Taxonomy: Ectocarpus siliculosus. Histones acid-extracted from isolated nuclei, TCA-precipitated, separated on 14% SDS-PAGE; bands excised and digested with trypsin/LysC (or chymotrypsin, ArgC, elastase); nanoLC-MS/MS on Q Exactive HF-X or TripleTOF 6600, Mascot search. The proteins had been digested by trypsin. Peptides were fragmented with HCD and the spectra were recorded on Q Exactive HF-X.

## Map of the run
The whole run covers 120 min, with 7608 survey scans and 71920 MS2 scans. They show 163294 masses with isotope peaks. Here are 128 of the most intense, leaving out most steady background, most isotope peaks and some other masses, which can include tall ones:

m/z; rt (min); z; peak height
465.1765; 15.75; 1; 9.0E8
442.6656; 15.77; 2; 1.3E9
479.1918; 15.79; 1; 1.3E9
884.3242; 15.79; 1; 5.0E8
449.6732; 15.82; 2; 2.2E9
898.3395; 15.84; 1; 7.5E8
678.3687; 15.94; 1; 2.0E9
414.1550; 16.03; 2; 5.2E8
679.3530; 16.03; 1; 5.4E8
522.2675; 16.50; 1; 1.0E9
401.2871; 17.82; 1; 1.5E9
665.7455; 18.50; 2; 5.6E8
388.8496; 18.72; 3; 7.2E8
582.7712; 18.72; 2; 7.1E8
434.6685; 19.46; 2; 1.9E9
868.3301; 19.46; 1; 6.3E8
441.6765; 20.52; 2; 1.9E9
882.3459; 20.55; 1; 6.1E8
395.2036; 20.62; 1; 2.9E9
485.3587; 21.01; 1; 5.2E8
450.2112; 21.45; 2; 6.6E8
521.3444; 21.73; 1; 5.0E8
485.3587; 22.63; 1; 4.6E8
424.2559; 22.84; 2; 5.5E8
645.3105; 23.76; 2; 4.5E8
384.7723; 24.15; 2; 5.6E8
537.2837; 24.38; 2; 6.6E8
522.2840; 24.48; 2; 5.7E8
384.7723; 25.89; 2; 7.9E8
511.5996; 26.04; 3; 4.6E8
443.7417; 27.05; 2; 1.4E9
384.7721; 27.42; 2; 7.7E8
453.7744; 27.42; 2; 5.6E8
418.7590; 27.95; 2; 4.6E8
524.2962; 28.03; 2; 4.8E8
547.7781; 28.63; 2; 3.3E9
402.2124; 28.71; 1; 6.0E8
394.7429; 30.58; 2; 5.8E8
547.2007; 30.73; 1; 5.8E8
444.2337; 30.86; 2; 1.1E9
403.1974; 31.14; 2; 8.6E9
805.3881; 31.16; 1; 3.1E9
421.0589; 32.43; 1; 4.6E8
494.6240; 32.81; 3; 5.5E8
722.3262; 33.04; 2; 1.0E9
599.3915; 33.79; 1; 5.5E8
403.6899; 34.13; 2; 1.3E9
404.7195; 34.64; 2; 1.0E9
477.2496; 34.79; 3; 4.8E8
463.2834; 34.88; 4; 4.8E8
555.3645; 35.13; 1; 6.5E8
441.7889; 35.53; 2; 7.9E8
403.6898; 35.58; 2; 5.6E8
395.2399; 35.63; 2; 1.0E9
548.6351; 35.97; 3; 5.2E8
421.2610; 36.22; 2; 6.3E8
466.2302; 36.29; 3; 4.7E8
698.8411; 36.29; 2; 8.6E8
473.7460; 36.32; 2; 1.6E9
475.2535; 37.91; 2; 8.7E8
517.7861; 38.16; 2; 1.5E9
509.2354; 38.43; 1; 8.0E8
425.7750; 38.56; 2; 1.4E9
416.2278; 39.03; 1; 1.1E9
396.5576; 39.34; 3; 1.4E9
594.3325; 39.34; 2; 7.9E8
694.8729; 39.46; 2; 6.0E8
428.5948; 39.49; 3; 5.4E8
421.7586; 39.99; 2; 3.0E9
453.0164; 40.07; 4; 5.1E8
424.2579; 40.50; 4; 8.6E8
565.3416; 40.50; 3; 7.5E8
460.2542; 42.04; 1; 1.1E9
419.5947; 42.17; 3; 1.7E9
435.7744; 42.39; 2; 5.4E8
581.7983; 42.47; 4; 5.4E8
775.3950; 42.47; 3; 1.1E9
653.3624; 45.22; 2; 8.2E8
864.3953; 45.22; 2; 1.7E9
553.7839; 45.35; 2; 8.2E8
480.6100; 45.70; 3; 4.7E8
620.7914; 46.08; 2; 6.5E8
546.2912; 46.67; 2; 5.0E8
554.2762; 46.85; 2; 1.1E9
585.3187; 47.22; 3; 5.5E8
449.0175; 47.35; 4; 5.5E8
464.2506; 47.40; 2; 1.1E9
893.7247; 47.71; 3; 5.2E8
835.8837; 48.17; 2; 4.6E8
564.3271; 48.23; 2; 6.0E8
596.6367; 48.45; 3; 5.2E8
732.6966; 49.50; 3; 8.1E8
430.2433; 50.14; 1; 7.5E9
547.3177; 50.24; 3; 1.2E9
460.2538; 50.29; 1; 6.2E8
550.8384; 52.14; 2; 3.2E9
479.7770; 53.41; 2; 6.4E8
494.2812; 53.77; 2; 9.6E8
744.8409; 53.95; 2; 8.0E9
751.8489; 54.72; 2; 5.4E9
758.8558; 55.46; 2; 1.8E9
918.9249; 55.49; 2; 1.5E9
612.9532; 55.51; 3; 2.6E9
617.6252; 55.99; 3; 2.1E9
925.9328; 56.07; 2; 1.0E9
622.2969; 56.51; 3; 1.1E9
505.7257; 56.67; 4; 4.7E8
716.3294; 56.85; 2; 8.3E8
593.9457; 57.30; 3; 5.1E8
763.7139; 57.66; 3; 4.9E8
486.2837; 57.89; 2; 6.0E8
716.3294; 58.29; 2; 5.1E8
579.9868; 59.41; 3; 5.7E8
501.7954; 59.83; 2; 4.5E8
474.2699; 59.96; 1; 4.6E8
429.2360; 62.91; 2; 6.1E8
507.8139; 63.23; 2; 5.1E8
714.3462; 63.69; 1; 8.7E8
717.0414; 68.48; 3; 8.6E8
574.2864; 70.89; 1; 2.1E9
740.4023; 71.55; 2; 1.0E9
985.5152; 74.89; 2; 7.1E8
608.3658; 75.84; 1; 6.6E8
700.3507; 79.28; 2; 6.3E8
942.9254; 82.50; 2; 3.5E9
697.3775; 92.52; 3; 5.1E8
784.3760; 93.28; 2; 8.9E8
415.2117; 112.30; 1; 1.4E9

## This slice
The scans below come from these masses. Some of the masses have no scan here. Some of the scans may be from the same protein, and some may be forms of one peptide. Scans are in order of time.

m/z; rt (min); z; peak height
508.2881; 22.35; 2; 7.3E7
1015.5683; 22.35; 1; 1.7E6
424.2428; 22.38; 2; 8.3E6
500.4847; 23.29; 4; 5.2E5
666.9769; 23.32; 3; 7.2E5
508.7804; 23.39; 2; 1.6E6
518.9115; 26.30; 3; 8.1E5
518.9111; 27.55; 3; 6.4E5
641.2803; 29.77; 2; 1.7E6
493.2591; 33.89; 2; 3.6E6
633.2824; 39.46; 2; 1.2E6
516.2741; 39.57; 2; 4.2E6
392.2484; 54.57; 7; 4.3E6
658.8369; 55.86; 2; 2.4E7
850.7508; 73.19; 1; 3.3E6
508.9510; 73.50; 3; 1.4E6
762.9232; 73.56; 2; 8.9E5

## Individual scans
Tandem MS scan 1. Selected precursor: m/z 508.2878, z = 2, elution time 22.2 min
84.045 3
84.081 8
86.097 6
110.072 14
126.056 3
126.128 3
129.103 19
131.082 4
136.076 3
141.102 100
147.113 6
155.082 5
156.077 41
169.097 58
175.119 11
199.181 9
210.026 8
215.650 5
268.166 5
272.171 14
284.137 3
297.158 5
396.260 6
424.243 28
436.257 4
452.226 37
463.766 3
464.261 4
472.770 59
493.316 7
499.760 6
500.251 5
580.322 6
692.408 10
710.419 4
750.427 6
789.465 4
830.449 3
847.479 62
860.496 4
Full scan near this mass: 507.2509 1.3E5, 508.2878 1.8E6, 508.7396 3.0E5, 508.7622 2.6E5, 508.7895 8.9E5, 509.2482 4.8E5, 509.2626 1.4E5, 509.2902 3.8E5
Proposed peptide: APPGLKPAQH (almost certain, 99%)
From: Similar to Uncharacterized protein conserved in bacteria with a cystatin-like fold (Esi_0015_0187, D8LFP0)
Ion assignments: 84.045: imm Q-NH3, 84.081: imm K-NH3, 86.097: imm L/I, 110.072: imm H, 141.102: a2+, 155.082: int PG, 156.077: y1+, 169.097: b2+, 268.166: int PGL, 284.137: y2+, 297.158: int PAQ, 396.260: int PGLK, 424.243: y8++, 436.257: b5+, 452.226: y4+, 464.261: y9-NH3++, 472.770: y9++, 493.316: int PPGLK, 580.322: y5+, 750.427: y7+, 830.449: y8-NH3+, 847.479: y8+, 860.496: b9+

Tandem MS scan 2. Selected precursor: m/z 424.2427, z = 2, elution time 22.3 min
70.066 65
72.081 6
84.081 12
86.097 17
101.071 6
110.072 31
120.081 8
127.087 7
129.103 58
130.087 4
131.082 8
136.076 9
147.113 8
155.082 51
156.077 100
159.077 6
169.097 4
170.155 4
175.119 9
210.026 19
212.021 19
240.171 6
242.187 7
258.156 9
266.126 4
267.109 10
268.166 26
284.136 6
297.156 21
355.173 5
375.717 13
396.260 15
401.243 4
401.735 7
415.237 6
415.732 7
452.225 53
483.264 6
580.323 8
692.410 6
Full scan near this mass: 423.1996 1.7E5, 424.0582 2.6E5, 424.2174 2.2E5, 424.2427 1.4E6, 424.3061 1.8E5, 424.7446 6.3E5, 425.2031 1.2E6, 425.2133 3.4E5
Compared with scan 1, the neutral mass is about 168.09 Da lighter. The two peak together, so the shorter may have broken off the longer in the ion source. Shared peaks include that scan's y1+, y2+, y4+ and y5+. Moved by the same mass: scan 1's b5+ to 268.166 (b3+ here), b9+ to 692.410 (b7+ here).
Proposed peptide: PGLKPAQH (almost certain, 99%)
From: Similar to Uncharacterized protein conserved in bacteria with a cystatin-like fold (Esi_0015_0187, D8LFP0)
Ion assignments: 70.066: imm P, 84.081: imm K-NH3, 86.097: imm L/I, 101.071: imm Q, 110.072: imm H, 127.087: a2+, 155.082: b2+, 156.077: y1+, 169.097: int PA, 240.171: a3+, 242.187: int LK, 266.126: y2-H2O+, 267.109: y2-NH3+, 268.166: b3+, 284.136: y2+, 297.156: int PAQ, 355.173: y3+, 375.717: y7++, 396.260: b4+, 415.237: prec-H2O++, 415.732: prec-NH3++, 452.225: y4+, 580.323: y5+, 692.410: b7+

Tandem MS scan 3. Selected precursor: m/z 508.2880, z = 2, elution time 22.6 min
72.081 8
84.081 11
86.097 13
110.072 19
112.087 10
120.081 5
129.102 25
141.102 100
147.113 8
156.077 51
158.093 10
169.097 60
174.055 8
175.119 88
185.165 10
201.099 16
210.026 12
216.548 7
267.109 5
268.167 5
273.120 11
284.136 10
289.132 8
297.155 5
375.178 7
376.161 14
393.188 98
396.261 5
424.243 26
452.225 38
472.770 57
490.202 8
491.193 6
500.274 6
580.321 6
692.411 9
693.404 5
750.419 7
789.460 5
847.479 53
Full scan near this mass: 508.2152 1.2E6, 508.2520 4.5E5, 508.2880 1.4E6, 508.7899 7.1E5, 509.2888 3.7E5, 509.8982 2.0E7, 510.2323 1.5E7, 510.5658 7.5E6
Same precursor as scan 1 and at about the same time. Recurring here: that scan's y1+, y2+, y4+, y5+, y7+, y8+, y8++ and y9++.
Proposed peptide: APPGLKPAQH (almost certain, 99%)
From: Similar to Uncharacterized protein conserved in bacteria with a cystatin-like fold (Esi_0015_0187, D8LFP0)
Ion assignments: 84.081: imm K-NH3, 86.097: imm L/I, 110.072: imm H, 141.102: a2+, 156.077: y1+, 169.097: b2+, 267.109: y2-NH3+, 268.167: int PGL, 284.136: y2+, 297.155: int PAQ, 396.261: int PGLK, 424.243: y8++, 452.225: y4+, 472.770: y9++, 580.321: y5+, 693.404: y6+, 750.419: y7+, 847.479: y8+

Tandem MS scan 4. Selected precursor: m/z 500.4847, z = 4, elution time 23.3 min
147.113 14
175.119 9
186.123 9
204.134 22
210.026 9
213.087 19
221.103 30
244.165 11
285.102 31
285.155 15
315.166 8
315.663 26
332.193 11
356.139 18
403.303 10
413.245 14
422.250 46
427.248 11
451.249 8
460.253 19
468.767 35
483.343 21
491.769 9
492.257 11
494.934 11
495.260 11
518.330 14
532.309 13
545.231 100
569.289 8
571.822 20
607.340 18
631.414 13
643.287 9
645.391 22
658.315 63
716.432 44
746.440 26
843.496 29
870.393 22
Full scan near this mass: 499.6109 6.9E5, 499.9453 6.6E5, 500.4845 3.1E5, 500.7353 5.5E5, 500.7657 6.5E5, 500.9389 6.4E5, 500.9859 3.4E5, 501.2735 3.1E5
Proposed peptide: ENGKWVM[Oxidation]VEHHSSAM[Oxidation]PK (about even, 60%)
From: Similar to Uncharacterized protein conserved in bacteria with a cystatin-like fold (Esi_0015_0187, D8LFP0), if the peptide is right
Ion assignments: 147.113: y1+, 244.165: y2+, 643.287: y11++
Further peaks fit a co-eluting peptide: ADRSDIPDIDKKK/3 at m/z 500.94, with 403.303: y3+, 518.330: y4+, 545.231: b5+, 631.414: y5+, 658.315: b6+, 746.440: y6+, 843.496: y7+, 870.393: b8+

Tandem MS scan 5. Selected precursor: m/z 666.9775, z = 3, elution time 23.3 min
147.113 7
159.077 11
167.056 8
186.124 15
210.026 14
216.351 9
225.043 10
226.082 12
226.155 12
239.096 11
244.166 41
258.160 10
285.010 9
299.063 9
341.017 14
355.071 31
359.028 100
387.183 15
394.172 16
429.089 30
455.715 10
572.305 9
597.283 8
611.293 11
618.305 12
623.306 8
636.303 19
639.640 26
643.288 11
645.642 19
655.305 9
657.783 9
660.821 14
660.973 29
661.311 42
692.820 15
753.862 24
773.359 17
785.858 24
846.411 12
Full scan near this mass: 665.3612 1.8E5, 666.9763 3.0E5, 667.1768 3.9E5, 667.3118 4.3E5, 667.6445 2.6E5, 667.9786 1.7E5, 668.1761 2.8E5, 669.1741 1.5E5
Proposed peptide: ENGKWVM[Oxidation]VEHHSSAM[Oxidation]PK (almost certain, 99%)
From: Similar to Uncharacterized protein conserved in bacteria with a cystatin-like fold (Esi_0015_0187, D8LFP0)
Ion assignments: 147.113: y1+, 226.082: b2-H2O+, 226.155: y2-H2O+, 244.166: y2+, 387.183: y7++, 455.715: y8++, 572.305: y6-CH4SO+, 597.283: b5-H2O+, 636.303: y6+, 643.288: y11++, 645.642: prec-CH4SO+++, 660.821: y12-CH4SO++, 660.973: prec-H2O+++, 661.311: prec-NH3+++, 692.820: y12++, 753.862: y13-CH4SO++, 773.359: y7+, 785.858: y13++

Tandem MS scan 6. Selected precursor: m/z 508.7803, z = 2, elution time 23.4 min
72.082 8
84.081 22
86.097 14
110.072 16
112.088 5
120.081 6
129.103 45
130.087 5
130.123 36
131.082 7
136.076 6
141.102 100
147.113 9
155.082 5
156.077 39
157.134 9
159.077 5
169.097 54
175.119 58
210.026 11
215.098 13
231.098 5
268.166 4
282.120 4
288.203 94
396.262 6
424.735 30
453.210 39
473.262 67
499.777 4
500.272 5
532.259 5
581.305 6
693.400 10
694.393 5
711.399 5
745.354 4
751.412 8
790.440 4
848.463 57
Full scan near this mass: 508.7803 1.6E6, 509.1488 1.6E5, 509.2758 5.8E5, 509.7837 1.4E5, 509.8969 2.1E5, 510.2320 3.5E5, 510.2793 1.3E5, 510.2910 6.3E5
Relative to scan 3, the neutral mass is about 0.98 Da heavier. Recurring here: scan 3's b2+ and y1+. Moved by the same mass: that scan's y4+ to 453.210, y5+ to 581.305, y6+ to 694.393, y7+ to 751.412, y8+ to 848.463.
Proposed peptide: APPGLKPAQ[Deamidated]H (highly likely, 95%)
From: Similar to Uncharacterized protein conserved in bacteria with a cystatin-like fold (Esi_0015_0187, D8LFP0)
Ion assignments: 84.081: imm K-NH3, 86.097: imm L/I, 110.072: imm H, 141.102: a2+, 155.082: int PG, 156.077: y1+, 169.097: b2+, 268.166: int PGL, 396.262: int PGLK, 424.735: y8++, 453.210: y4+, 473.262: y9++, 499.777: prec-H2O++, 500.272: prec-NH3++, 581.305: y5+, 694.393: y6+, 751.412: y7+, 848.463: y8+

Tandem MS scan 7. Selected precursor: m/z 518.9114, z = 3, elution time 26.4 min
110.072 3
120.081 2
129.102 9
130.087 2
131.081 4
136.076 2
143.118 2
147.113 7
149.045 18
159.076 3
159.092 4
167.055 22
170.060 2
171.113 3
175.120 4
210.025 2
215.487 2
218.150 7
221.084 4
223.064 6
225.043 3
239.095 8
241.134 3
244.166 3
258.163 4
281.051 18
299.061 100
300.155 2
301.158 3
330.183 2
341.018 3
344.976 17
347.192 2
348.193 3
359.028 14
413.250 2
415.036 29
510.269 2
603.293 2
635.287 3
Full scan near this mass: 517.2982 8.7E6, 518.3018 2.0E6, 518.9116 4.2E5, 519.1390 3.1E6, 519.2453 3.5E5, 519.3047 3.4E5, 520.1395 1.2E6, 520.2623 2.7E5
Proposed peptide: WVM[Oxidation]VEHHSSAMPK (about even, 55%); else WVMVEHHSSAM[Oxidation]PK (less likely, 35%)
The site of the modification is ambiguous.
From: Similar to Uncharacterized protein conserved in bacteria with a cystatin-like fold (Esi_0015_0187, D8LFP0)
Ion assignments, assuming the first: 110.072: imm H, 129.102: y1-H2O+, 130.087: y1-NH3+, 147.113: y1+, 159.092: imm W, 244.166: y2+, 258.163: a2+, 603.293: y11-CH4SO++, 635.287: y11++

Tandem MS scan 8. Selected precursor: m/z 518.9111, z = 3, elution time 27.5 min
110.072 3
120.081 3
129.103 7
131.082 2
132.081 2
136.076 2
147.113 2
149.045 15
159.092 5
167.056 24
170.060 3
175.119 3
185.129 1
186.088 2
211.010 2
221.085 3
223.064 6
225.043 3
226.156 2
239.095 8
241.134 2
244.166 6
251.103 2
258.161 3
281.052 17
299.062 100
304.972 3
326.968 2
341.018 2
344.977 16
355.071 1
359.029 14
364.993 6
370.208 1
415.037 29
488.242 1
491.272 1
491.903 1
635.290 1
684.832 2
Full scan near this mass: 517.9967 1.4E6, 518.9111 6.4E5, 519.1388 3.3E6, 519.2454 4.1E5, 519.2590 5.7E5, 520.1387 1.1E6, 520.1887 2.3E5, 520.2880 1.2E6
Proposed peptide: WVM[Oxidation]VEHHSSAMPK (about even, 60%); else WVMVEHHSSAM[Oxidation]PK (less likely, 30%)
The site of the modification is ambiguous.
From: Similar to Uncharacterized protein conserved in bacteria with a cystatin-like fold (Esi_0015_0187, D8LFP0)
Ion assignments, assuming the first: 110.072: imm H, 129.103: y1-H2O+, 147.113: y1+, 159.092: imm W, 226.156: y2-H2O+, 244.166: y2+, 258.161: a2+, 635.290: y11++, 684.832: y12++

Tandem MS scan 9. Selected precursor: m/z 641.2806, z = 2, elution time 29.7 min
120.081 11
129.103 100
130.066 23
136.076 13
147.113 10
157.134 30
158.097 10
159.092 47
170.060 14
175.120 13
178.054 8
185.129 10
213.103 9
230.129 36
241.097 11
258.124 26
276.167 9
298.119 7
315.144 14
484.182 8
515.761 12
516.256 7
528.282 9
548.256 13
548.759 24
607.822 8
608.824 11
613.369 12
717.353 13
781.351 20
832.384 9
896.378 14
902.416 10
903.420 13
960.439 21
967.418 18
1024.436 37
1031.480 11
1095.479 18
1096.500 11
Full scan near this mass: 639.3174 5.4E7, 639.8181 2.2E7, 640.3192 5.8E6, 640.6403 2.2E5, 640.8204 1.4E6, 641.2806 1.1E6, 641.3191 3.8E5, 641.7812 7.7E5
Proposed peptide: WAGADGAM[Oxidation]TETR (almost certain, 99%)
From: Similar to Uncharacterized protein conserved in bacteria with a cystatin-like fold (Esi_0015_0187, D8LFP0)
Ion assignments: 159.092: imm W, 175.120: y1+, 230.129: a2+, 258.124: b2+, 276.167: y2+, 315.144: b3+, 717.353: y7-CH4SO+, 781.351: y7+, 832.384: y8-CH4SO+, 896.378: y8+, 903.420: y9-CH4SO+, 960.439: y10-CH4SO+, 967.418: y9+, 1024.436: y10+, 1031.480: y11-CH4SO+, 1095.479: y11+

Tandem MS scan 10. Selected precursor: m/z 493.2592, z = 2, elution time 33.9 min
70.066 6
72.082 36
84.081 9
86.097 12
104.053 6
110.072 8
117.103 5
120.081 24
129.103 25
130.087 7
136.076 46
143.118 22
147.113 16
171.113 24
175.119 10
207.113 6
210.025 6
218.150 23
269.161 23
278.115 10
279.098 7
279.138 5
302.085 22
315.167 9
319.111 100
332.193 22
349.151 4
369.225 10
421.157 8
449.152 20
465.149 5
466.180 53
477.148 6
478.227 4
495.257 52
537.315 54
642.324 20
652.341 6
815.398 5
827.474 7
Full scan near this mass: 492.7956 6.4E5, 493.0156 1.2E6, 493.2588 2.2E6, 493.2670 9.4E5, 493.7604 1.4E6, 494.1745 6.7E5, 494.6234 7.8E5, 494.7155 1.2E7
Proposed peptide: VAYDPAPPR (almost certain, 99%)
From: Similar to Uncharacterized protein conserved in bacteria with a cystatin-like fold (Esi_0015_0187, D8LFP0)
Ion assignments: 70.066: imm P, 72.082: imm V, 136.076: imm Y, 143.118: a2+, 171.113: b2+, 175.119: y1+, 269.161: y5++, 369.225: y3+, 537.315: y5+, 652.341: y6+, 815.398: y7+

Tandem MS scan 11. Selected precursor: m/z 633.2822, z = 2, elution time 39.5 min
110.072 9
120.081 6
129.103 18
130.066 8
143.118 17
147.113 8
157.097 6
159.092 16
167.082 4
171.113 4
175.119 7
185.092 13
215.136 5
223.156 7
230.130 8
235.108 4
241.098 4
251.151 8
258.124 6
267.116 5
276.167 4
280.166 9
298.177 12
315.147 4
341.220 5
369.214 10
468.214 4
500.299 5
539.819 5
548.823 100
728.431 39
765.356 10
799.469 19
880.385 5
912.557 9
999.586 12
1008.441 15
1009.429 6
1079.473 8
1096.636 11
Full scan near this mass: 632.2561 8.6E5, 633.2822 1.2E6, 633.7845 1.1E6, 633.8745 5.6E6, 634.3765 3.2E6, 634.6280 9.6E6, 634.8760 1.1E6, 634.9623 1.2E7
Compared with scan 9, the neutral mass is about 16.00 Da lighter. Shared peaks include scan 9's b2+, b3+, y1+ and y2+. Shifted by that mass: that scan's y7+ to 765.356, y8+ to 880.385, y10+ to 1008.441, y11+ to 1079.473.
Proposed peptide: WAGADGAMTETR (almost certain, 99%)
From: Similar to Uncharacterized protein conserved in bacteria with a cystatin-like fold (Esi_0015_0187, D8LFP0)
Ion assignments: 159.092: imm W, 175.119: y1+, 230.130: a2+, 258.124: b2+, 276.167: y2+, 315.147: b3+, 765.356: y7+, 880.385: y8+, 1008.441: y10+, 1079.473: y11+

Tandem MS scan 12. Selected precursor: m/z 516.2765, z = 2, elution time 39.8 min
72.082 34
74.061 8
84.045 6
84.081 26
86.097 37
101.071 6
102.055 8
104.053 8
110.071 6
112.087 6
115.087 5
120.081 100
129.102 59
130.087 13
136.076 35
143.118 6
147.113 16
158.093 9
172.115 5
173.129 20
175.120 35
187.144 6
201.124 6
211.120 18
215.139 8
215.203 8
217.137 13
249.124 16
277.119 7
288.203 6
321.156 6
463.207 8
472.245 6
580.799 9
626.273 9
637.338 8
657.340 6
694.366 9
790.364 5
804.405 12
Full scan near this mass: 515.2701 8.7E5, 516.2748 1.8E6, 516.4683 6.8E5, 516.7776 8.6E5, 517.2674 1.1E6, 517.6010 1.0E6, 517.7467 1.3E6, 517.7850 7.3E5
Proposed peptide: ARFTFAYR (almost certain, 99%)
From: Similar to Uncharacterized protein conserved in bacteria with a cystatin-like fold (Esi_0015_0187, D8LFP0)
Ion assignments: 74.061: imm T, 112.087: imm R-NH3, 120.081: imm F, 136.076: imm Y, 158.093: y1-NH3+, 175.120: y1+, 211.120: b2-NH3+, 321.156: y2-NH3+, 472.245: y7-NH3++, 657.340: y5+, 694.366: b6+, 804.405: y6+

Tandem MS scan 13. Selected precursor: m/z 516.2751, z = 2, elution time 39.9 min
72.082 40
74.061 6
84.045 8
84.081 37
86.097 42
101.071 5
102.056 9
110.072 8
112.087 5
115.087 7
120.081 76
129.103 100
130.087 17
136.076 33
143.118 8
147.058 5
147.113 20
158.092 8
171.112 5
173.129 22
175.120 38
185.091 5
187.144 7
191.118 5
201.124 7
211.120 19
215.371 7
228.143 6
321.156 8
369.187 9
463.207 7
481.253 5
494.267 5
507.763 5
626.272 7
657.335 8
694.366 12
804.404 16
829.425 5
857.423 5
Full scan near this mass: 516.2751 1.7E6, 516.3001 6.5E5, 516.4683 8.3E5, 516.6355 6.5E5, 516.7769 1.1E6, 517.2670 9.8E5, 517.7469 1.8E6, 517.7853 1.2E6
Same precursor as scan 12 and at about the same time. Recurring here: scan 12's b6+, y1+, y5+ and y6+.
Proposed peptide: ARFTFAYR (almost certain, 99%)
From: Similar to Uncharacterized protein conserved in bacteria with a cystatin-like fold (Esi_0015_0187, D8LFP0)
Ion assignments: 74.061: imm T, 112.087: imm R-NH3, 120.081: imm F, 136.076: imm Y, 158.092: y1-NH3+, 175.120: y1+, 211.120: b2-NH3+, 228.143: b2+, 321.156: y2-NH3+, 507.763: prec-NH3++, 657.335: y5+, 694.366: b6+, 804.404: y6+, 857.423: b7+

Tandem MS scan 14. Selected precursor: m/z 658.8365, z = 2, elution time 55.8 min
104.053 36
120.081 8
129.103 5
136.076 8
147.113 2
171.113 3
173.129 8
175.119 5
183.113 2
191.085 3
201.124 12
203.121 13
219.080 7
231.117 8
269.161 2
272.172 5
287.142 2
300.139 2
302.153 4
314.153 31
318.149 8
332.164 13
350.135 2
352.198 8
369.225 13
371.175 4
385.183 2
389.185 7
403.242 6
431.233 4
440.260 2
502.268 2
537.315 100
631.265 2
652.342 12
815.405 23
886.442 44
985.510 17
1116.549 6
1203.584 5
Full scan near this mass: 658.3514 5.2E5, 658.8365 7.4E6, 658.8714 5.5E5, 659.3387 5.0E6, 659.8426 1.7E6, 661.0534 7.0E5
Relative to scan 10, the neutral mass is about 331.15 Da heavier. Recurring here: that scan's y1+, y3+, y5+, y6+ and y7+. Shifted by that mass: that scan's b2+ to 502.268 (b5+ here).
Proposed peptide: LSMVAYDPAPPR (almost certain, 99%)
From: Similar to Uncharacterized protein conserved in bacteria with a cystatin-like fold (Esi_0015_0187, D8LFP0)
Ion assignments: 104.053: imm M, 136.076: imm Y, 171.113: int VA, 173.129: a2+, 175.119: y1+, 183.113: b2-H2O+, 191.085: int SM-CO, 201.124: b2+, 203.121: int MV-CO, 219.080: int SM, 231.117: int MV, 272.172: y2+, 300.139: int SMV-H2O, 302.153: int MVA, 314.153: b3-H2O+, 318.149: int SMV, 332.164: b3+, 350.135: int AYD, 352.198: y3-NH3+, 369.225: y3+, 389.185: int SMVA, 431.233: b4+, 440.260: y4+, 502.268: b5+, 537.315: y5+, 652.342: y6+, 815.405: y7+, 886.442: y8+, 985.510: y9+, 1116.549: y10+, 1203.584: y11+

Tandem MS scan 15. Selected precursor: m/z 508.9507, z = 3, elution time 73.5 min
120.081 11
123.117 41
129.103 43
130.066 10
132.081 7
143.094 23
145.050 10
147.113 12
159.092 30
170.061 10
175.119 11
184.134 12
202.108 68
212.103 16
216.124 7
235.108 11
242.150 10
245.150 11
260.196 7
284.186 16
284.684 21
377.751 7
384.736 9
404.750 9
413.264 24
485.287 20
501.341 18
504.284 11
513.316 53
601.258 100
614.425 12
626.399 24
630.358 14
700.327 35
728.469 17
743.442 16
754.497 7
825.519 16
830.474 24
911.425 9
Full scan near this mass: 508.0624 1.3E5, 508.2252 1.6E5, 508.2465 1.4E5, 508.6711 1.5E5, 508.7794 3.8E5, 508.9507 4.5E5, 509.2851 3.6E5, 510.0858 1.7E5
Proposed peptide: DRDVDVPNLGALLK (almost certain, 99%)
From: Acyltransferase (Esi_0055_0099, D7G4B3)
Ion assignments: 129.103: y1-H2O+, 147.113: y1+, 235.108: b4-NH3++, 242.150: int LGA, 260.196: y2+, 404.750: y8-NH3++, 413.264: y8++, 501.341: y5+, 601.258: b5+, 614.425: y6+, 700.327: b6+, 728.469: y7+, 825.519: y8+, 911.425: b8+

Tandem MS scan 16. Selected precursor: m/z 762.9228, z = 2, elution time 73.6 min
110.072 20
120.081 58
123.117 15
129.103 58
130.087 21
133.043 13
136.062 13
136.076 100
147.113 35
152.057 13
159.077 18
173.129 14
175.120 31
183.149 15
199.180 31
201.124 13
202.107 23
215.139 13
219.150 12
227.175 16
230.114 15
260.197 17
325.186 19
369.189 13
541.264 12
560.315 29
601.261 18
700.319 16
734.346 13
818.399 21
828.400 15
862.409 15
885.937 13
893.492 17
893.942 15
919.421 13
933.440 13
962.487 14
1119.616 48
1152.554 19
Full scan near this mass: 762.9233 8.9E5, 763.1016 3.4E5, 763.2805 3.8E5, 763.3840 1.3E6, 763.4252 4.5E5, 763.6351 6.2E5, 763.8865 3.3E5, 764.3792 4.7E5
Same neutral mass as scan 15, in a different charge state and at about the same time. Recurring here: scan 15's b5+, b6+, y1+ and y2+.
Proposed peptide: DRDVDVPNLGALLK (highly likely, 90%)
From: Acyltransferase (Esi_0055_0099, D7G4B3)
Ion assignments: 129.103: y1-H2O+, 130.087: y1-NH3+, 147.113: y1+, 260.197: y2+, 541.264: b10++, 601.261: b5+, 700.319: b6+, 1152.554: b11+

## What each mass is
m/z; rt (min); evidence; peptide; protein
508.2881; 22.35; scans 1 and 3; APPGLKPAQH; Similar to Uncharacterized protein conserved in bacteria with a cystatin-like fold (D8LFP0)
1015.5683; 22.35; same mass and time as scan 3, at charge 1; APPGLKPAQH; Similar to Uncharacterized protein conserved in bacteria with a cystatin-like fold (D8LFP0)
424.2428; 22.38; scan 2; PGLKPAQH; Similar to Uncharacterized protein conserved in bacteria with a cystatin-like fold (D8LFP0)
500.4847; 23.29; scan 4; ENGKWVM[Oxidation]VEHHSSAM[Oxidation]PK (uncertain); Similar to Uncharacterized protein conserved in bacteria with a cystatin-like fold (D8LFP0), if the peptide is right
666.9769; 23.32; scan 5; ENGKWVM[Oxidation]VEHHSSAM[Oxidation]PK; Similar to Uncharacterized protein conserved in bacteria with a cystatin-like fold (D8LFP0)
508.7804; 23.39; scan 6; APPGLKPAQ[Deamidated]H; Similar to Uncharacterized protein conserved in bacteria with a cystatin-like fold (D8LFP0)
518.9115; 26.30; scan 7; WVM[Oxidation]VEHHSSAMPK (site uncertain); Similar to Uncharacterized protein conserved in bacteria with a cystatin-like fold (D8LFP0)
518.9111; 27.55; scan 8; WVM[Oxidation]VEHHSSAMPK (site uncertain); Similar to Uncharacterized protein conserved in bacteria with a cystatin-like fold (D8LFP0)
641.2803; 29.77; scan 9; WAGADGAM[Oxidation]TETR; Similar to Uncharacterized protein conserved in bacteria with a cystatin-like fold (D8LFP0)
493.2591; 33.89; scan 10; VAYDPAPPR; Similar to Uncharacterized protein conserved in bacteria with a cystatin-like fold (D8LFP0)
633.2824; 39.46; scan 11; WAGADGAMTETR; Similar to Uncharacterized protein conserved in bacteria with a cystatin-like fold (D8LFP0)
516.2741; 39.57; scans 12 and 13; ARFTFAYR; Similar to Uncharacterized protein conserved in bacteria with a cystatin-like fold (D8LFP0)
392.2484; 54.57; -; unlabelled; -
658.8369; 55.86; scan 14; LSMVAYDPAPPR; Similar to Uncharacterized protein conserved in bacteria with a cystatin-like fold (D8LFP0)
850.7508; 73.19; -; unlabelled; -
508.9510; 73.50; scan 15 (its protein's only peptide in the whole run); DRDVDVPNLGALLK; Acyltransferase (D7G4B3) (rests on one peptide)
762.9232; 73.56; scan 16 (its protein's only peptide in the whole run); DRDVDVPNLGALLK; Acyltransferase (D7G4B3) (rests on one peptide)

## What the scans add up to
- Scans 1, 2, 3, 5, 6, 7, 8, 9, 10, 11, 12, 13 and 14: 8 peptides of Similar to Uncharacterized protein conserved in bacteria with a cystatin-like fold (Esi_0015_0187, D8LFP0). These scans cover residues 143-154, 170-189 and 191-217 of its 217 residues. Scan 4 may belong here too.